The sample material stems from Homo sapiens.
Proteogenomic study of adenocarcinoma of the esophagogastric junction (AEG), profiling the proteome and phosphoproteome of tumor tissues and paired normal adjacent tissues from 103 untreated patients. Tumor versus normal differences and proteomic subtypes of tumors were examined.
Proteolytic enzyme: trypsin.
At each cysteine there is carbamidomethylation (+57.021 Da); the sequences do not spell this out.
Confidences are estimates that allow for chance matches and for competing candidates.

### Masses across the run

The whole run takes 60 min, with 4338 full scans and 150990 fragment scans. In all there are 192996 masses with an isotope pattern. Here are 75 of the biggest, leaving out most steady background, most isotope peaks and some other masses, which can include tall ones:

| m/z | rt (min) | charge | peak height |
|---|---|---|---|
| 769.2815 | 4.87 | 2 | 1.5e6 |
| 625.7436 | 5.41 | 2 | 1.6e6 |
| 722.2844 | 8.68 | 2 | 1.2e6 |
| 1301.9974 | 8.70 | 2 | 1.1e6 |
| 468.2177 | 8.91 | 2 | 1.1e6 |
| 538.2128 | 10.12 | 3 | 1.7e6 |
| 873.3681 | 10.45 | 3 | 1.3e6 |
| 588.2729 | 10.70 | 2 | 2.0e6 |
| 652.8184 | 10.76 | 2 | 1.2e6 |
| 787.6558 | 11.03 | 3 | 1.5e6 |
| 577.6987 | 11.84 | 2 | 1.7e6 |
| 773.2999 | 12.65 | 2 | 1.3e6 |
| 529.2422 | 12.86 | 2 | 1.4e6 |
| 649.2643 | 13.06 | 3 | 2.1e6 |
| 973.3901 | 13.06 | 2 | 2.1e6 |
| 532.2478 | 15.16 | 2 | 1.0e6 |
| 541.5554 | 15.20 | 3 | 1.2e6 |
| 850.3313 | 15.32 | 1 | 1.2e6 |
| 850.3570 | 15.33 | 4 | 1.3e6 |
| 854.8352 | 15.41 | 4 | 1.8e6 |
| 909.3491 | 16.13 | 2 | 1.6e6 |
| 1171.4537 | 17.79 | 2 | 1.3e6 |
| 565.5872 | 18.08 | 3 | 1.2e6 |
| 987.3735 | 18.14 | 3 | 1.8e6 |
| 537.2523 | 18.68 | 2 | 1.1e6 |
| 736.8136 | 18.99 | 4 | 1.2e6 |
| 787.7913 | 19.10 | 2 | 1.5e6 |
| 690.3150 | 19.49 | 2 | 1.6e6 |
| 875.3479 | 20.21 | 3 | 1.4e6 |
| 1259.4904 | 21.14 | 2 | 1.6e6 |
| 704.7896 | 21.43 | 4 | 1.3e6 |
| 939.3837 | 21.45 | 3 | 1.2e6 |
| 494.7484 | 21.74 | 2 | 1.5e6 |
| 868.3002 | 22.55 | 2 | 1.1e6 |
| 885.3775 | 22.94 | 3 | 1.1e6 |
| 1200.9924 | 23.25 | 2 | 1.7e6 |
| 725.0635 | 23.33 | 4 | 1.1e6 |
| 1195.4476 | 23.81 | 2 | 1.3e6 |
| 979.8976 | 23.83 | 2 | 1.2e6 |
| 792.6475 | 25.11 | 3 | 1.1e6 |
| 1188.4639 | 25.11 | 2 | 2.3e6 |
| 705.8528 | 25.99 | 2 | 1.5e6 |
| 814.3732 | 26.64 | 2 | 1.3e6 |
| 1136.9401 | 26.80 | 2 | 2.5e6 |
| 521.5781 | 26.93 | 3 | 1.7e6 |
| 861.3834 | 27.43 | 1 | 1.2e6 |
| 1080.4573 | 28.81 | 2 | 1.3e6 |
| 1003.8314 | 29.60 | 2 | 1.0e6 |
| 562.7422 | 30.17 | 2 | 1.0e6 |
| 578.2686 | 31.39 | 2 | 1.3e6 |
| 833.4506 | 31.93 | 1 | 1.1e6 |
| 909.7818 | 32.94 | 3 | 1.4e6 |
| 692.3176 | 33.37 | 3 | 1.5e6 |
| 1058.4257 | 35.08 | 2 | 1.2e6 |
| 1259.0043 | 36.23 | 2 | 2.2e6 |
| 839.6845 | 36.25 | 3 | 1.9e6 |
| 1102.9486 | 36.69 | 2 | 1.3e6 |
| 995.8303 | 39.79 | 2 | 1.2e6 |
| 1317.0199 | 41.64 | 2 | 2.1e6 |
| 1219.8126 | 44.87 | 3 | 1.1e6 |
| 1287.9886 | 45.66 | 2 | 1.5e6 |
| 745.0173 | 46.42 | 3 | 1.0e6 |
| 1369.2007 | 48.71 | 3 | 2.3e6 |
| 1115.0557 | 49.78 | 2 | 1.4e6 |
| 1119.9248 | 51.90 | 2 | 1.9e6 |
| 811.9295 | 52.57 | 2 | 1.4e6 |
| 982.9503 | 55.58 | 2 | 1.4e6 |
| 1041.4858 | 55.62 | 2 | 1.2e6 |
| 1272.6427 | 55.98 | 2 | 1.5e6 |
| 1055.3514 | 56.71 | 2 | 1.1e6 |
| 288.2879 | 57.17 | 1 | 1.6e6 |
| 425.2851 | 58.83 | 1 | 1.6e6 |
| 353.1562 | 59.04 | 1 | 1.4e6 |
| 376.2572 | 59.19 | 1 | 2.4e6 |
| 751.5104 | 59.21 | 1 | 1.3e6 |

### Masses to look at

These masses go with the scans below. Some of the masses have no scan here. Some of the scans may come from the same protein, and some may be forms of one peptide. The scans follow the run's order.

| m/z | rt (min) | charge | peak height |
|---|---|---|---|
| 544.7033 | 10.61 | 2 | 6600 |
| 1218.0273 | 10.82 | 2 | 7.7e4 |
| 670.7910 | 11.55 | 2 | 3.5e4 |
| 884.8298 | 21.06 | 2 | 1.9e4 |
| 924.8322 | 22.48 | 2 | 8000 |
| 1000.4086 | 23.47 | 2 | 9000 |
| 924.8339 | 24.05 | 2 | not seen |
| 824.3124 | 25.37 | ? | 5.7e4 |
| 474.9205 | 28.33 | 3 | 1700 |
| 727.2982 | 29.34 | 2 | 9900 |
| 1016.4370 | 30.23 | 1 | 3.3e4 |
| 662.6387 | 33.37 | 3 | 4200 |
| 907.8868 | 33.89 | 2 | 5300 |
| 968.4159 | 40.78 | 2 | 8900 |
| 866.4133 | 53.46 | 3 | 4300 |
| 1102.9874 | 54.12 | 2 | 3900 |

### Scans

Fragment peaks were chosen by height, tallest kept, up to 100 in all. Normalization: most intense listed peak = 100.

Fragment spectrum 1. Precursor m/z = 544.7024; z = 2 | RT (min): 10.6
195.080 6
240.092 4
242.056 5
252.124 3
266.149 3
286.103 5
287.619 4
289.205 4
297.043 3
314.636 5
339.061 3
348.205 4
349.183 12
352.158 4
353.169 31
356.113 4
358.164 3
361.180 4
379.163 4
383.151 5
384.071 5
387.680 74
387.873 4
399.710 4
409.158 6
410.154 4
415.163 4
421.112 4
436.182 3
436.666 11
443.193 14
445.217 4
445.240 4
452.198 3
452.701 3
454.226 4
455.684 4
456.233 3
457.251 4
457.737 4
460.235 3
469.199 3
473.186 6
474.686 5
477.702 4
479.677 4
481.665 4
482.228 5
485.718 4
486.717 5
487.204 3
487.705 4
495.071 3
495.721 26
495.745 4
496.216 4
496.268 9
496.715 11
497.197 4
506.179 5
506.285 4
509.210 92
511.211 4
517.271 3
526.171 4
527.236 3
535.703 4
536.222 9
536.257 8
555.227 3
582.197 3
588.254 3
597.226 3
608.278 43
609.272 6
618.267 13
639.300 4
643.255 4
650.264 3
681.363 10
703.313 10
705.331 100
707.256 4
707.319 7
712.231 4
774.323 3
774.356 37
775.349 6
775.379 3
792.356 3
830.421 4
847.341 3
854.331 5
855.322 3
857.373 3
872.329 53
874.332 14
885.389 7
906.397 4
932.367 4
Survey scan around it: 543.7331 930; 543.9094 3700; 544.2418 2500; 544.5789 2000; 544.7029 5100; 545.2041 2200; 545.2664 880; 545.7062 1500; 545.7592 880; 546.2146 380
Interpreted peaks:
349.183 → y3
509.210 → y4
608.278 → y5
705.331 → y6
353.169 → y6^2
872.329 → y7
436.666 → y7^2
774.356 → y7-98
387.680 → y7-98^2
452.198 → y8-98^2
286.103 → b3-98
383.151 → b4-98
495.721 → precursor-98^2
535.703 → precursor-18^2
452.701 → y8-98^2 13C
Matches:
* SES(ph)PVCSSR 0.99

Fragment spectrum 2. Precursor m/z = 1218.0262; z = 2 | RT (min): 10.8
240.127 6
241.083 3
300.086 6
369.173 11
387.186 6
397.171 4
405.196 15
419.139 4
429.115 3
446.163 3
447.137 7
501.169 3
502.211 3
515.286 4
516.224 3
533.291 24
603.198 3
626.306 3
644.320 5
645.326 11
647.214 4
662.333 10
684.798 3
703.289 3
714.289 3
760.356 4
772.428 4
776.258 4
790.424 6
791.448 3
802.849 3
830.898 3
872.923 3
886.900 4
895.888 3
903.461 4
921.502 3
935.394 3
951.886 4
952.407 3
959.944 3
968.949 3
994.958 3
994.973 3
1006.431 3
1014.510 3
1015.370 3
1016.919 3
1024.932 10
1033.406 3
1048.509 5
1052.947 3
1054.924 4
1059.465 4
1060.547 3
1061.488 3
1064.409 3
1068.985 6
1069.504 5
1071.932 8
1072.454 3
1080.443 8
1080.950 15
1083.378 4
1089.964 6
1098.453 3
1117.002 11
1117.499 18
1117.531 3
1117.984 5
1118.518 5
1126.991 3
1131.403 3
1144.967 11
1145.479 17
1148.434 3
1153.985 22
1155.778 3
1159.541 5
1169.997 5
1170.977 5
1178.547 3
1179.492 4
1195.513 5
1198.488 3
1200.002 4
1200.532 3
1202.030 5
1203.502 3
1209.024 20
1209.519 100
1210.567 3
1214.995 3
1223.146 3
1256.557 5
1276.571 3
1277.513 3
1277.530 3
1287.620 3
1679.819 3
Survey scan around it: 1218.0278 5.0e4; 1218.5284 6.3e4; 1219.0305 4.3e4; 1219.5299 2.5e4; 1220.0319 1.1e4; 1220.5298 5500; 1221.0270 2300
Interpreted peaks: no assignments
Matches: unassigned

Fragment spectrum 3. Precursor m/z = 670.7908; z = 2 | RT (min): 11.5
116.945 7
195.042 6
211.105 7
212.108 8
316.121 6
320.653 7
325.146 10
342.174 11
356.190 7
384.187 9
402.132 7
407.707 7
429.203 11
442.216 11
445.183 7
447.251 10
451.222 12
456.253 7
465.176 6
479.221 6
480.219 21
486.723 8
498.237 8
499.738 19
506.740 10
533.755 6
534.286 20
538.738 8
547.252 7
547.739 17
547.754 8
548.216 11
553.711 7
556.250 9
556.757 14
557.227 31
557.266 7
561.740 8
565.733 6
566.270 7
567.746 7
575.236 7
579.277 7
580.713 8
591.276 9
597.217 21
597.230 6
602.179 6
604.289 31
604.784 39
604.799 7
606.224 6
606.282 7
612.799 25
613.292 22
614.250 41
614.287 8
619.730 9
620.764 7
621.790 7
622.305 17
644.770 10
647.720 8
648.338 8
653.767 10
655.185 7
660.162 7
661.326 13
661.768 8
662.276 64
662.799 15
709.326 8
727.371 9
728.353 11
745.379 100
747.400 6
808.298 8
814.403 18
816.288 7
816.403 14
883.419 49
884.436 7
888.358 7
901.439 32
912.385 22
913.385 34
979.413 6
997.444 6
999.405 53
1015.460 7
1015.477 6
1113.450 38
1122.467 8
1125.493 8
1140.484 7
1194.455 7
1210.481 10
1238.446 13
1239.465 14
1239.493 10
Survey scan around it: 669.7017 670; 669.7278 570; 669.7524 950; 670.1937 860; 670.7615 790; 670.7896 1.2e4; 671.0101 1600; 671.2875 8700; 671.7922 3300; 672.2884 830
Interpreted peaks:
447.251 → y5
534.286 → y6
745.379 → y8
912.385 → y9
999.405 → y10
1113.450 → y11
557.227 → y11^2
614.250 → y12^2
342.174 → b3
429.203 → b4
1194.455 → b12
727.371 → y8-18
728.353 → y8-17
814.403 → y9-98
407.707 → y9-98^2
901.439 → y10-98
451.222 → y10-98^2
1015.477 → y11-98
548.216 → y11-18^2
1210.481 → y12-17
211.105 → b2-17
325.146 → b3-17
709.326 → b7-98
662.276 → precursor-17^2
316.121 → int(NNS)
Matches:
* LNNSS(ph)PNSSGGVK 0.99

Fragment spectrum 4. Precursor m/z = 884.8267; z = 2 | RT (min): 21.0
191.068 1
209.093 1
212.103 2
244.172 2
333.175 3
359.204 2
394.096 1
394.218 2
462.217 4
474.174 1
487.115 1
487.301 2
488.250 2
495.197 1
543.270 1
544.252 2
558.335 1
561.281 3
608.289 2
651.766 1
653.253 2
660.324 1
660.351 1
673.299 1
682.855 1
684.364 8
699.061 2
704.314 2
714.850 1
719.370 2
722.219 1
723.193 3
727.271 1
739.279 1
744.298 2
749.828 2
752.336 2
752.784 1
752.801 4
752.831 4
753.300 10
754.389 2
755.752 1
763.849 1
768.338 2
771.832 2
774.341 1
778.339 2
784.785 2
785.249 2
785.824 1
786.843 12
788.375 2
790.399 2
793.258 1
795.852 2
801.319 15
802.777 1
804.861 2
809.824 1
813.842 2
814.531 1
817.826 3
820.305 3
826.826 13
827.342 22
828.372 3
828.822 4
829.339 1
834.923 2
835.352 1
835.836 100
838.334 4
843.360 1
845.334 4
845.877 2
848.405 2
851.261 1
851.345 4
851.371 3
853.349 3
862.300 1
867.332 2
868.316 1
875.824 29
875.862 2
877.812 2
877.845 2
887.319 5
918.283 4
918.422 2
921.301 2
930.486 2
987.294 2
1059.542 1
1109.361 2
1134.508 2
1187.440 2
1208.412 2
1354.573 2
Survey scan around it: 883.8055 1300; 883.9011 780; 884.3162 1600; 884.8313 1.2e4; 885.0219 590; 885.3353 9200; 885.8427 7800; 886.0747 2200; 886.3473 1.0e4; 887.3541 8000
Interpreted peaks:
333.175 → y3
462.217 → y4
561.281 → y5
660.351 → y6
1134.508 → y10
827.342 → y14^2
722.219 → b6
851.261 → b7
1109.361 → b9
1208.412 → b10
543.270 → y5-18
544.252 → y5-17
778.339 → y14-98^2
802.777 → b14-18^2
Matches:
* DHSS(ph)QSEEEVVEGEK 0.55
* DHS(ph)SQSEEEVVEGEK 0.30
The doubt is over which residue is modified.

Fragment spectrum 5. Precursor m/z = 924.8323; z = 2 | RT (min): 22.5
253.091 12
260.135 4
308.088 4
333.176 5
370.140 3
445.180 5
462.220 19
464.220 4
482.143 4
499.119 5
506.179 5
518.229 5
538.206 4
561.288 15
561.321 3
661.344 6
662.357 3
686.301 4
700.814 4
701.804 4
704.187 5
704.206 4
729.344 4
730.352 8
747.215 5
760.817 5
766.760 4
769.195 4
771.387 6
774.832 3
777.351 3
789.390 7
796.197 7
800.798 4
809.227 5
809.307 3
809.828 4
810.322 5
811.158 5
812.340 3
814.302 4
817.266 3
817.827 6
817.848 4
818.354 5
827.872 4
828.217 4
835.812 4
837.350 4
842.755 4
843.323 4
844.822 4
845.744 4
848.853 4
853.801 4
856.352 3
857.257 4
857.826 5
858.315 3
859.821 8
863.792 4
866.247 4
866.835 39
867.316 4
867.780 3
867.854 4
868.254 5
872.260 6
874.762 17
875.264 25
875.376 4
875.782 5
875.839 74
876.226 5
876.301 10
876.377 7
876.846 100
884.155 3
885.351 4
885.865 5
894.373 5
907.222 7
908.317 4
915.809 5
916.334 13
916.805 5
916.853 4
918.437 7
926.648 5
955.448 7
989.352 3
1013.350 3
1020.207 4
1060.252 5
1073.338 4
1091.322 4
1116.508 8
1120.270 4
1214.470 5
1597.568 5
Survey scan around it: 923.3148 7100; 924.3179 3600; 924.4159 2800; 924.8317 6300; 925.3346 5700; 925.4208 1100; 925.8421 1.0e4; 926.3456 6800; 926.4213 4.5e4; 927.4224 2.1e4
Interpreted peaks:
333.176 → y3
462.220 → y4
561.288 → y5
789.390 → y7
918.437 → y8
1214.470 → y10
867.316 → y14^2
253.091 → b2
1060.252 → b8
771.387 → y7-18
1116.508 → y10-98
858.315 → y14-18^2
704.206 → b6-98
1091.322 → b9-98
875.839 → precursor-98^2
915.809 → precursor-18^2
916.334 → precursor-17^2
Matches:
* DHS(ph)SQS(ph)EEEVVEGEK 0.50
* DHSS(ph)QS(ph)EEEVVEGEK 0.45
The doubt is over which residue is modified.

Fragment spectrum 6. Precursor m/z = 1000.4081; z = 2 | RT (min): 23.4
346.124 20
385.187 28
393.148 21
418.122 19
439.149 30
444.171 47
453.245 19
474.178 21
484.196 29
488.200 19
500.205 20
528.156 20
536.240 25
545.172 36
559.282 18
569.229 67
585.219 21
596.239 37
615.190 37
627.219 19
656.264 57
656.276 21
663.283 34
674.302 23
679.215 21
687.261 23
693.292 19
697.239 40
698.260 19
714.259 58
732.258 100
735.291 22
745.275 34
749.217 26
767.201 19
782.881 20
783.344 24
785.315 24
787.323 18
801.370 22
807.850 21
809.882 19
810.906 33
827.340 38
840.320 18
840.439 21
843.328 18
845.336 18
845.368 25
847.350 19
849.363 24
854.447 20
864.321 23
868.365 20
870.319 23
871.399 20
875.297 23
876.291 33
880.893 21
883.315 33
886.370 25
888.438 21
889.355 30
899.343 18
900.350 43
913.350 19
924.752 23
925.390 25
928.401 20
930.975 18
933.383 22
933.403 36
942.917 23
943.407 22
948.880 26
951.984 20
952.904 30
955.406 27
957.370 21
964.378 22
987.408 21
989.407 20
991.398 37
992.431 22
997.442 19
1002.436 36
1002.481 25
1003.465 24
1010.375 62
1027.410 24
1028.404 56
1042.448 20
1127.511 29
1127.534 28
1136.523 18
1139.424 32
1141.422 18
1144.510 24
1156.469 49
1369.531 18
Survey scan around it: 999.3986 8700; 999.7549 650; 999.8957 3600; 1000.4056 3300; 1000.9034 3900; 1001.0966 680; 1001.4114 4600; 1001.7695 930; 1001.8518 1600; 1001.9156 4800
Interpreted peaks:
569.229 → y5
656.264 → y6
785.315 → y7
899.343 → y8
1027.410 → y9
474.178 → b5
732.258 → b7
845.368 → b8
393.148 → y3-18
801.370 → y8-98
1010.375 → y9-17
870.319 → y15-17^2
585.219 → b6-18
714.259 → b7-18
827.340 → b8-18
955.406 → b9-18
991.398 → precursor-18^2
500.205 → int(QQNE)
Matches:
* SVGDDEELQQNESGTS(ph)PK 0.85
* SVGDDEELQQNESGT(ph)SPK 0.05
The doubt is over which residue is modified.

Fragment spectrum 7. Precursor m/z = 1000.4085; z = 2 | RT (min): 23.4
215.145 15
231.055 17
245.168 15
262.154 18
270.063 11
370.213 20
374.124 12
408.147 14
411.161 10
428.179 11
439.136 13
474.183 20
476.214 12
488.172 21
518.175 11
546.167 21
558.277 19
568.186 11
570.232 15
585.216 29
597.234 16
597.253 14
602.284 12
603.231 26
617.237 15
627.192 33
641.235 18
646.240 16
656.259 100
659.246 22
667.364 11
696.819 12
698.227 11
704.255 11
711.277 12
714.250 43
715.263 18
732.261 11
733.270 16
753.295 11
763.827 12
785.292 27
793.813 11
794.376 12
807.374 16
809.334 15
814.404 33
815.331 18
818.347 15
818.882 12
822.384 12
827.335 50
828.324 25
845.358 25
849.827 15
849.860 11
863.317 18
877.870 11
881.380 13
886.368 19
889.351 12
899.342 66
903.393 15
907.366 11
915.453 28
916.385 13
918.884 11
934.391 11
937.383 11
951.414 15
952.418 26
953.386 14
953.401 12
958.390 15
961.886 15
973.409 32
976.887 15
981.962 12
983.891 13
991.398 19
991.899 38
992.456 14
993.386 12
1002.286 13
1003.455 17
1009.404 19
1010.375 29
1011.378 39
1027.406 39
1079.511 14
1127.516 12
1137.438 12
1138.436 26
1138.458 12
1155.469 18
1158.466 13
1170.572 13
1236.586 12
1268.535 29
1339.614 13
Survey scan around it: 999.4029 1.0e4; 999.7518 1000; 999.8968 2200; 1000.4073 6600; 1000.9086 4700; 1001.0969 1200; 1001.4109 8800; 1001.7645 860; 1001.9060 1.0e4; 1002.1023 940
Same precursor as scan 6 and at about the same time. Shared peaks include that scan's b5, b7, b8, y6, y8 and y9.
Interpreted peaks:
411.161 → y3
656.259 → y6
899.342 → y8
1027.406 → y9
1155.469 → y10
1268.535 → y11
763.827 → y13^2
907.366 → y16^2
474.183 → b5
603.231 → b6
732.261 → b7
845.358 → b8
973.409 → b9
558.277 → y6-98
1009.404 → y9-18
1010.375 → y9-17
1137.438 → y10-18
1138.436 → y10-17
1170.572 → y11-98
585.216 → b6-18
714.250 → b7-18
827.335 → b8-18
951.414 → precursor-98^2
991.398 → precursor-18^2
991.899 → precursor-17^2
Matches:
* SVGDDEELQQNESGTS(ph)PK 0.95

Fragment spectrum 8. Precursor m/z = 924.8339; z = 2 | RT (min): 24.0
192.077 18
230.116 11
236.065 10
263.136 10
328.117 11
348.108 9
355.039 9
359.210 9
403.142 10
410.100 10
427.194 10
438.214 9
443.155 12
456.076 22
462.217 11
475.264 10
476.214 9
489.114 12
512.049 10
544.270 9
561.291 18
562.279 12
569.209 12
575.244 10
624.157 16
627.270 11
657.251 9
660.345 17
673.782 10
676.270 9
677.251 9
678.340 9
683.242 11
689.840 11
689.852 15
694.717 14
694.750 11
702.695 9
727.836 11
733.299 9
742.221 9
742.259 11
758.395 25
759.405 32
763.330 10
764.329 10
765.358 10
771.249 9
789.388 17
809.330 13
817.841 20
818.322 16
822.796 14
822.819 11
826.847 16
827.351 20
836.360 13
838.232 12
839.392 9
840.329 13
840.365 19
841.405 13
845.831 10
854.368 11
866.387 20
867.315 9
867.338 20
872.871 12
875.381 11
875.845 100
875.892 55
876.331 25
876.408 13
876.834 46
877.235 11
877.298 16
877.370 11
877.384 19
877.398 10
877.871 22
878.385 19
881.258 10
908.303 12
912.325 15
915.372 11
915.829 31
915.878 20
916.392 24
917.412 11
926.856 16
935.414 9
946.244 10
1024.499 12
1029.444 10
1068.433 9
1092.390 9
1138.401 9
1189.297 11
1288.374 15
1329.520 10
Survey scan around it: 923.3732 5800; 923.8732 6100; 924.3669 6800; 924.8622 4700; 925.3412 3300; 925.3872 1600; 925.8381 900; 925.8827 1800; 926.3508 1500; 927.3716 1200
Interpreted peaks:
462.217 → y4
561.291 → y5
660.345 → y6
789.388 → y7
867.315 → y14^2
1189.297 → b9
1288.374 → b10
544.270 → y5-17
818.322 → y14-98^2
489.114 → b4-98
875.845 → precursor-98^2
915.829 → precursor-18^2
Matches:
* DHS(ph)S(ph)QSEEEVVEGEK 0.55
* DHSS(ph)QS(ph)EEEVVEGEK 0.20
* DHS(ph)SQS(ph)EEEVVEGEK 0.10
The doubt is over which residue is modified.

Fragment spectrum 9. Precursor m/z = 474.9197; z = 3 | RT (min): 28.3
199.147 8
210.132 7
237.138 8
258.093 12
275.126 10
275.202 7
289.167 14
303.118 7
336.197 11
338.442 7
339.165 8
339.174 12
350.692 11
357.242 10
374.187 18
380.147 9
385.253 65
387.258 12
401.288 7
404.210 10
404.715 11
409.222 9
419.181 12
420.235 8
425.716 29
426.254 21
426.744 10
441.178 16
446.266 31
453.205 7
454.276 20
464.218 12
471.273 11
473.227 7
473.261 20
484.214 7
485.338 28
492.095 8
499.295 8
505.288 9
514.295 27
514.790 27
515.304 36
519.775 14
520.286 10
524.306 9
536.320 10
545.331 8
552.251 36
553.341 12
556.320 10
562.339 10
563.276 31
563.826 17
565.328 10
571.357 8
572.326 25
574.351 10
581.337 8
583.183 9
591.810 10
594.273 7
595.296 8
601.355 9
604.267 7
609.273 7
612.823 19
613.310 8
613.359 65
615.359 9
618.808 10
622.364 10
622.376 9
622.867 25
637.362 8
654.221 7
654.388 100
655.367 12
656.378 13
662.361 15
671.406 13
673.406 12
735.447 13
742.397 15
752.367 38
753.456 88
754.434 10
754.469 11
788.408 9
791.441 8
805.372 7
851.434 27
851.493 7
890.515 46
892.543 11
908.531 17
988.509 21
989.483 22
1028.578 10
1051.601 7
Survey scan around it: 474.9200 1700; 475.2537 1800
Interpreted peaks:
385.253 → y3
552.251 → y4
752.367 → y6
851.434 → y7
988.509 → y8
563.276 → y9^2
612.823 → y10^2
662.361 → y11^2
199.147 → b2
572.326 → b5
671.406 → b6
336.197 → b6^2
454.276 → y4-98
553.341 → y5-98
654.388 → y6-98
753.456 → y7-98
890.515 → y8-98
514.295 → y9-98^2
563.826 → y10-98^2
613.359 → y11-98^2
754.434 → b7-18
275.126 → int(HH)
473.261 → int(VVHH)
Matches:
* VVVHHVTVS(ph)PLR 0.99

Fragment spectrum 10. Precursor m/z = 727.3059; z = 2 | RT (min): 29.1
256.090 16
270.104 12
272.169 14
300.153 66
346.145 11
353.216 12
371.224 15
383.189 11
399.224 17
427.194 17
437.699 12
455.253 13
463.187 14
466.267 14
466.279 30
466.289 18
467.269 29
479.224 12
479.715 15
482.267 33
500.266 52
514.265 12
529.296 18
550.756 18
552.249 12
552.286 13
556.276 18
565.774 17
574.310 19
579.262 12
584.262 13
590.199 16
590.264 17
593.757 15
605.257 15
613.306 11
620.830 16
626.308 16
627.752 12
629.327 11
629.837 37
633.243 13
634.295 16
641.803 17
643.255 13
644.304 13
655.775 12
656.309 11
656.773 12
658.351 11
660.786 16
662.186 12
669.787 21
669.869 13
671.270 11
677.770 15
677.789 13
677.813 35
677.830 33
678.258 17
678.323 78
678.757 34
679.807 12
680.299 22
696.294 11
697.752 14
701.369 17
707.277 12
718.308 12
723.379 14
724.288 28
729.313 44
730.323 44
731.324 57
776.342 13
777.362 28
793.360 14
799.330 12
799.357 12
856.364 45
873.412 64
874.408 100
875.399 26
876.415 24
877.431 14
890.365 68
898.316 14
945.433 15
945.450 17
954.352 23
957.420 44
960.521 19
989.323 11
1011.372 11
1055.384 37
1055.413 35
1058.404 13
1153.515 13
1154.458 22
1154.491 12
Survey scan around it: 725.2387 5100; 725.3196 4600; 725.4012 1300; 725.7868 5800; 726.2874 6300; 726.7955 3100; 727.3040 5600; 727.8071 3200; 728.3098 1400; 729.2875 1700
Interpreted peaks:
272.169 → y2
466.279 → y4
730.323 → y6
954.352 → y8
1055.384 → y9
1154.458 → y10
300.153 → b3
399.224 → b4
500.266 → b5
724.288 → b7
799.357 → y7-98
856.364 → y8-98
957.420 → y9-98
633.243 → y11-18^2
482.267 → b5-18
626.308 → b7-98
723.379 → b8-98
890.365 → b9-98
371.224 → a4
696.294 → a7
678.323 → precursor-98^2
718.308 → precursor-18^2
Matches:
* LGEVTGS(ph)PS(ph)PPPR 0.99

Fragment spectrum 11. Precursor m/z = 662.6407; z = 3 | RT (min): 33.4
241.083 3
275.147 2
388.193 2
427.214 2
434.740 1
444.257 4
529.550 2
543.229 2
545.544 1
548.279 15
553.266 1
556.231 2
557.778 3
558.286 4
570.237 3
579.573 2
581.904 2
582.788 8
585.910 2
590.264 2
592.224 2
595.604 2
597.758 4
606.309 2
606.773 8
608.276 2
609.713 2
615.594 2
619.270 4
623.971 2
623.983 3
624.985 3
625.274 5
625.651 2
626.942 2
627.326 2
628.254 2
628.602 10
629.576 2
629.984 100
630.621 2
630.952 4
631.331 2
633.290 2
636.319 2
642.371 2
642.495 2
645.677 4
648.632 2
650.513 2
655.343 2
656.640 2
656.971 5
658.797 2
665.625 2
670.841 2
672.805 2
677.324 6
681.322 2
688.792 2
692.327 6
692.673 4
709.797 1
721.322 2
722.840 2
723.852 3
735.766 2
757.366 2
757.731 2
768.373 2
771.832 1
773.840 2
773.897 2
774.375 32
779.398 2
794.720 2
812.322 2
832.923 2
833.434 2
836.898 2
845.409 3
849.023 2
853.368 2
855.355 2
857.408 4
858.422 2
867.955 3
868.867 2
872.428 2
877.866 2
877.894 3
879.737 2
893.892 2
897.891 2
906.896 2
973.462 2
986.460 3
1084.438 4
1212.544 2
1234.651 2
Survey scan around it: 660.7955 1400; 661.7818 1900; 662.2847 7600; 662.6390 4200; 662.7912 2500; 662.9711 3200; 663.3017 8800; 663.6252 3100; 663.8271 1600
Interpreted peaks:
548.279 → y4
677.324 → y5
774.375 → y6
582.788 → y9^2
771.832 → y12^2
444.257 → b4
655.343 → b6
1084.438 → b9
1212.544 → b10
606.773 → b10^2
757.366 → y6-17
722.840 → y12-98^2
986.460 → b9-98
557.778 → b10-98^2
597.758 → b10-18^2
606.309 → b11-98^2
670.841 → b12-98^2
857.408 → b15-98^2
897.891 → b15-17^2
629.984 → precursor-98^3
656.640 → precursor-18^3
656.971 → precursor-17^3
Matches:
* SLSRPNS(ph)FDKPEPFER 0.99

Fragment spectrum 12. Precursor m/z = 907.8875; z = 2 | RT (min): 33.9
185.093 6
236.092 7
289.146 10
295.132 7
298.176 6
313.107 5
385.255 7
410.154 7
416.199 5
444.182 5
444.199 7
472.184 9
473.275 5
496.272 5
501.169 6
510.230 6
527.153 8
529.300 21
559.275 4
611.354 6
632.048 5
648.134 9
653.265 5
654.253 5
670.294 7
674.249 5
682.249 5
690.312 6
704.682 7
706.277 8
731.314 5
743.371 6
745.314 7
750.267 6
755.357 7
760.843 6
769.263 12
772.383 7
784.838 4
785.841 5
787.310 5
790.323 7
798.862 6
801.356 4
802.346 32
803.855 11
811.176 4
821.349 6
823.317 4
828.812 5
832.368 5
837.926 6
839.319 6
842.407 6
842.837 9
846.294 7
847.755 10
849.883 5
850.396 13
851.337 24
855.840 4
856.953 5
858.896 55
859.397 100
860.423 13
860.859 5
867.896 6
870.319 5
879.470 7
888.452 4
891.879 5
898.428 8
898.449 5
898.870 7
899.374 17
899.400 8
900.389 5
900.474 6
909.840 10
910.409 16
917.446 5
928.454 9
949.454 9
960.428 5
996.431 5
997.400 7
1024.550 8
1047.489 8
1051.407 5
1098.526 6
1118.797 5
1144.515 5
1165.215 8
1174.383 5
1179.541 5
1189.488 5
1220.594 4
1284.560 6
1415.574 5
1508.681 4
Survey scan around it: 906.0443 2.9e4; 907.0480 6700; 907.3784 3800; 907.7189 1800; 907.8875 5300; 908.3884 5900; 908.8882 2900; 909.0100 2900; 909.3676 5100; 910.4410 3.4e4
Interpreted peaks:
385.255 → y3
529.300 → y5
772.383 → y7
1047.489 → y10
851.337 → y16^2
298.176 → b3
755.357 → y7-17
842.407 → y8-17
898.428 → y9-18
802.346 → y16-98^2
842.837 → y16-17^2
670.294 → b7-98
750.267 → b7-18
801.356 → b8-98
858.896 → precursor-98^2
898.870 → precursor-18^2
899.374 → precursor-17^2
859.397 → precursor-98^2 13C
Matches:
* LPSS(ph)SSEMGSQDGSPLR 0.30
* LPSSS(ph)SEMGSQDGSPLR 0.30
* LPSSSS(ph)EMGSQDGSPLR 0.25
The doubt is over which residue is modified.

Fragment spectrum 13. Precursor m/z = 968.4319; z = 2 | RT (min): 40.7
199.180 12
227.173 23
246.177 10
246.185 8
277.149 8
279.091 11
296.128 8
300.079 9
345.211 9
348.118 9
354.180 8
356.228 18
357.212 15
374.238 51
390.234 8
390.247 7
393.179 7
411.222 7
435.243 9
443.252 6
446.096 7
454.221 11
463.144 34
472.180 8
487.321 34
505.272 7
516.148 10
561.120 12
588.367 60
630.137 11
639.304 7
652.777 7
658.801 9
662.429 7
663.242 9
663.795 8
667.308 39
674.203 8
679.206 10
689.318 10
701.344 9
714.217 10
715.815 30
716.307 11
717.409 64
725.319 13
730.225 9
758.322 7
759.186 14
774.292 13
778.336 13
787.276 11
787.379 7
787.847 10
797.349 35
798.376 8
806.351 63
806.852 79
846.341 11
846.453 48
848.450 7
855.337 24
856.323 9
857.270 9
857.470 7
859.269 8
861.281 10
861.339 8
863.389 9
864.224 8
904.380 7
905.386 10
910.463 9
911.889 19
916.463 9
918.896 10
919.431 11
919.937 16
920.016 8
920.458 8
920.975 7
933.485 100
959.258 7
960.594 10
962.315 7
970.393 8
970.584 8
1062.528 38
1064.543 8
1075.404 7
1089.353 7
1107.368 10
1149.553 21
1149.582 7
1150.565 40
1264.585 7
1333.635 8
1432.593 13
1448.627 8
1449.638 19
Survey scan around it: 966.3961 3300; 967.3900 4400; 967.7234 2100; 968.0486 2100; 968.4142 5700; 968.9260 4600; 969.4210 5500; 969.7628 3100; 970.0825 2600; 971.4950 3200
Interpreted peaks:
374.238 → y3
487.321 → y4
588.367 → y5
717.409 → y6
846.453 → y7
933.485 → y8
1062.528 → y9
1149.553 → y10
1264.585 → y11
855.337 → y14^2
911.889 → y15^2
227.173 → b2
390.234 → b3
356.228 → y3-18
357.212 → y3-17
916.463 → y8-17
667.308 → y12-98^2
1448.627 → y13-98
806.351 → y14-98^2
846.341 → y14-18^2
689.318 → b6-98
905.386 → b8-98
199.180 → a2
919.431 → precursor-98^2
446.096 → int(YDS(ph))
561.120 → int(YDS(ph)D)
806.852 → y14-98^2 13C
919.937 → precursor-98^2 13C
Matches:
* IIYDS(ph)DSESEETLQVK 0.99

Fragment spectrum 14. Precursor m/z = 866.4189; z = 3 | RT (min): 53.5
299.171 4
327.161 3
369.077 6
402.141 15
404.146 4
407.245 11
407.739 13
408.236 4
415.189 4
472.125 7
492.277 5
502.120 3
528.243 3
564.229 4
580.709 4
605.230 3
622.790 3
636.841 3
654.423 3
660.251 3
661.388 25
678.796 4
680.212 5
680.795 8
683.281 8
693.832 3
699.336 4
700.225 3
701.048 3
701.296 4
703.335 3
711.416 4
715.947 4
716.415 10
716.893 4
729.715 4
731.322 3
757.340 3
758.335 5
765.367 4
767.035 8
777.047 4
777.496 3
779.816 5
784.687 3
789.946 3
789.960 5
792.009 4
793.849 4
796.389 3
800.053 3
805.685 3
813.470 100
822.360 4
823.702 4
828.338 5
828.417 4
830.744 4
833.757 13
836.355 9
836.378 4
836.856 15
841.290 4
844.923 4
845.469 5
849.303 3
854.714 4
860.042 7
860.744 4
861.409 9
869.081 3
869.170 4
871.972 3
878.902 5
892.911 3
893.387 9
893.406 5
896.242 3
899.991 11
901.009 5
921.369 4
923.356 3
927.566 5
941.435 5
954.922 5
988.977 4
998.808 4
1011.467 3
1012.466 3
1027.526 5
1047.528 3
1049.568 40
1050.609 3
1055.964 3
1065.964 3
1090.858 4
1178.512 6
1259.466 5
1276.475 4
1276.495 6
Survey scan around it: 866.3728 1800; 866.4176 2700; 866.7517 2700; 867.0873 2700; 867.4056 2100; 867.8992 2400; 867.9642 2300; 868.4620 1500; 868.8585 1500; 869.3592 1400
Interpreted peaks:
716.415 → y6
813.470 → y7
407.245 → y7^2
661.388 → y12^2
789.960 → y15^2
899.991 → y17^2
1049.568 → y20^2
369.077 → b3
1276.495 → b12
402.141 → b4-98
680.212 → b6-18
701.296 → b7-98
921.369 → b9-98
1178.512 → b12-98
1259.466 → b12-17
833.757 → precursor-98^3
860.744 → precursor-17^3
299.171 → int(ANI)
Matches:
* S(ph)NSMPTTGYSAVPANIIPPPHPLR 0.75
* SNS(ph)MPTTGYSAVPANIIPPPHPLR 0.10
The doubt is over which residue is modified.

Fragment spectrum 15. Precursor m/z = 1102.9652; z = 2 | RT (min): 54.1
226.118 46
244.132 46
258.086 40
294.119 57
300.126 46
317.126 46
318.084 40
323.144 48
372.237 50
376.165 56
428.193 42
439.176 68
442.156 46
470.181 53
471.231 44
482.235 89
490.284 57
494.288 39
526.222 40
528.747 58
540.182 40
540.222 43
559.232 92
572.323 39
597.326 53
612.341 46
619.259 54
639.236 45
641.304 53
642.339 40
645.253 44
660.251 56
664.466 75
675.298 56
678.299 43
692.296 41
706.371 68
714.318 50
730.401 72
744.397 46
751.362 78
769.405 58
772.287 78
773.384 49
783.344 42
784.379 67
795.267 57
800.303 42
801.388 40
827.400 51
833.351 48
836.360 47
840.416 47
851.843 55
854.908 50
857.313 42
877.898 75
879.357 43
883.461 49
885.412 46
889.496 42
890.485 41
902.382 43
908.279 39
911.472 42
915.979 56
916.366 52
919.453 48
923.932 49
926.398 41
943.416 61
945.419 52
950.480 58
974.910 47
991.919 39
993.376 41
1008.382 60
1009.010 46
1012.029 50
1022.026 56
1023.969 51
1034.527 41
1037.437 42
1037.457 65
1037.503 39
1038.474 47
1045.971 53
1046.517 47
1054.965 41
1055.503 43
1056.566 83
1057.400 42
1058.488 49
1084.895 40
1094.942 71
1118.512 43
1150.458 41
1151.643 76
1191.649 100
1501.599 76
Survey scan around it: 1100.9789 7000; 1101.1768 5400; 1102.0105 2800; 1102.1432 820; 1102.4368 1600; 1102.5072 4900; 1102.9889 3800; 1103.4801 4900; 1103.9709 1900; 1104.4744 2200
Interpreted peaks:
494.288 → y4
706.371 → y6
244.132 → b2
559.232 → b5
226.118 → b2-18
470.181 → b4-18
801.388 → b7-18
Matches:
* KDEDAFLGDPDT(ph)DPDSFLK 0.60

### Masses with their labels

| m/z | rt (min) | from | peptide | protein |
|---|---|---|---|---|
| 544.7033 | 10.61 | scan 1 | SES(ph)PVCSSR | ELL2 |
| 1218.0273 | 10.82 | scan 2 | unlabelled | - |
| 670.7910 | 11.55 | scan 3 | LNNSS(ph)PNSSGGVK | ELL2 |
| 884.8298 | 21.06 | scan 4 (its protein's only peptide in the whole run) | DHSS(ph)QSEEEVVEGEK (site uncertain) | BNIP3L (rests on one peptide) |
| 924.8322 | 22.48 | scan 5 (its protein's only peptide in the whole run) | DHS(ph)SQS(ph)EEEVVEGEK (site uncertain) | BNIP3L (rests on one peptide) |
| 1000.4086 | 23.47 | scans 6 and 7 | SVGDDEELQQNESGTS(ph)PK | HIVEP1 |
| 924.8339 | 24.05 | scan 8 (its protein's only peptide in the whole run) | DHS(ph)S(ph)QSEEEVVEGEK (site uncertain) | BNIP3L (rests on one peptide) |
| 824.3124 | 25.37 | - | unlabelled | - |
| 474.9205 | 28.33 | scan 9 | VVVHHVTVS(ph)PLR | HIVEP1 |
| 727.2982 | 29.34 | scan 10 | LGEVTGS(ph)PS(ph)PPPR | SORBS2 (or a close relative) |
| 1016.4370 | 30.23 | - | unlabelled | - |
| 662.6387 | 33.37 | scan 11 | SLSRPNS(ph)FDKPEPFER | HIVEP1 |
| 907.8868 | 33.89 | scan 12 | LPSS(ph)SSEMGSQDGSPLR (site uncertain) | GGT7 |
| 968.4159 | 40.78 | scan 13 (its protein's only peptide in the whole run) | IIYDS(ph)DSESEETLQVK | RFC1 (rests on one peptide) |
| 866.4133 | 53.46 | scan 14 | S(ph)NSMPTTGYSAVPANIIPPPHPLR (site uncertain) | HIVEP1 |
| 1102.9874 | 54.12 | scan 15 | KDEDAFLGDPDT(ph)DPDSFLK (uncertain) | GGT7, if the peptide is right |

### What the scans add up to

- Scans 1 and 3: 2 peptides of RNA polymerase II elongation factor ELL2 (ELL2, O00472). These scans cover residues 303-311 and 499-511 of its 640 residues.
- Scans 6, 7, 9, 11 and 14: 4 peptides of Zinc finger protein 40 (HIVEP1, P15822). These scans cover residues 563-574, 839-862, 1036-1053 and 1141-1156 of its 2718 residues.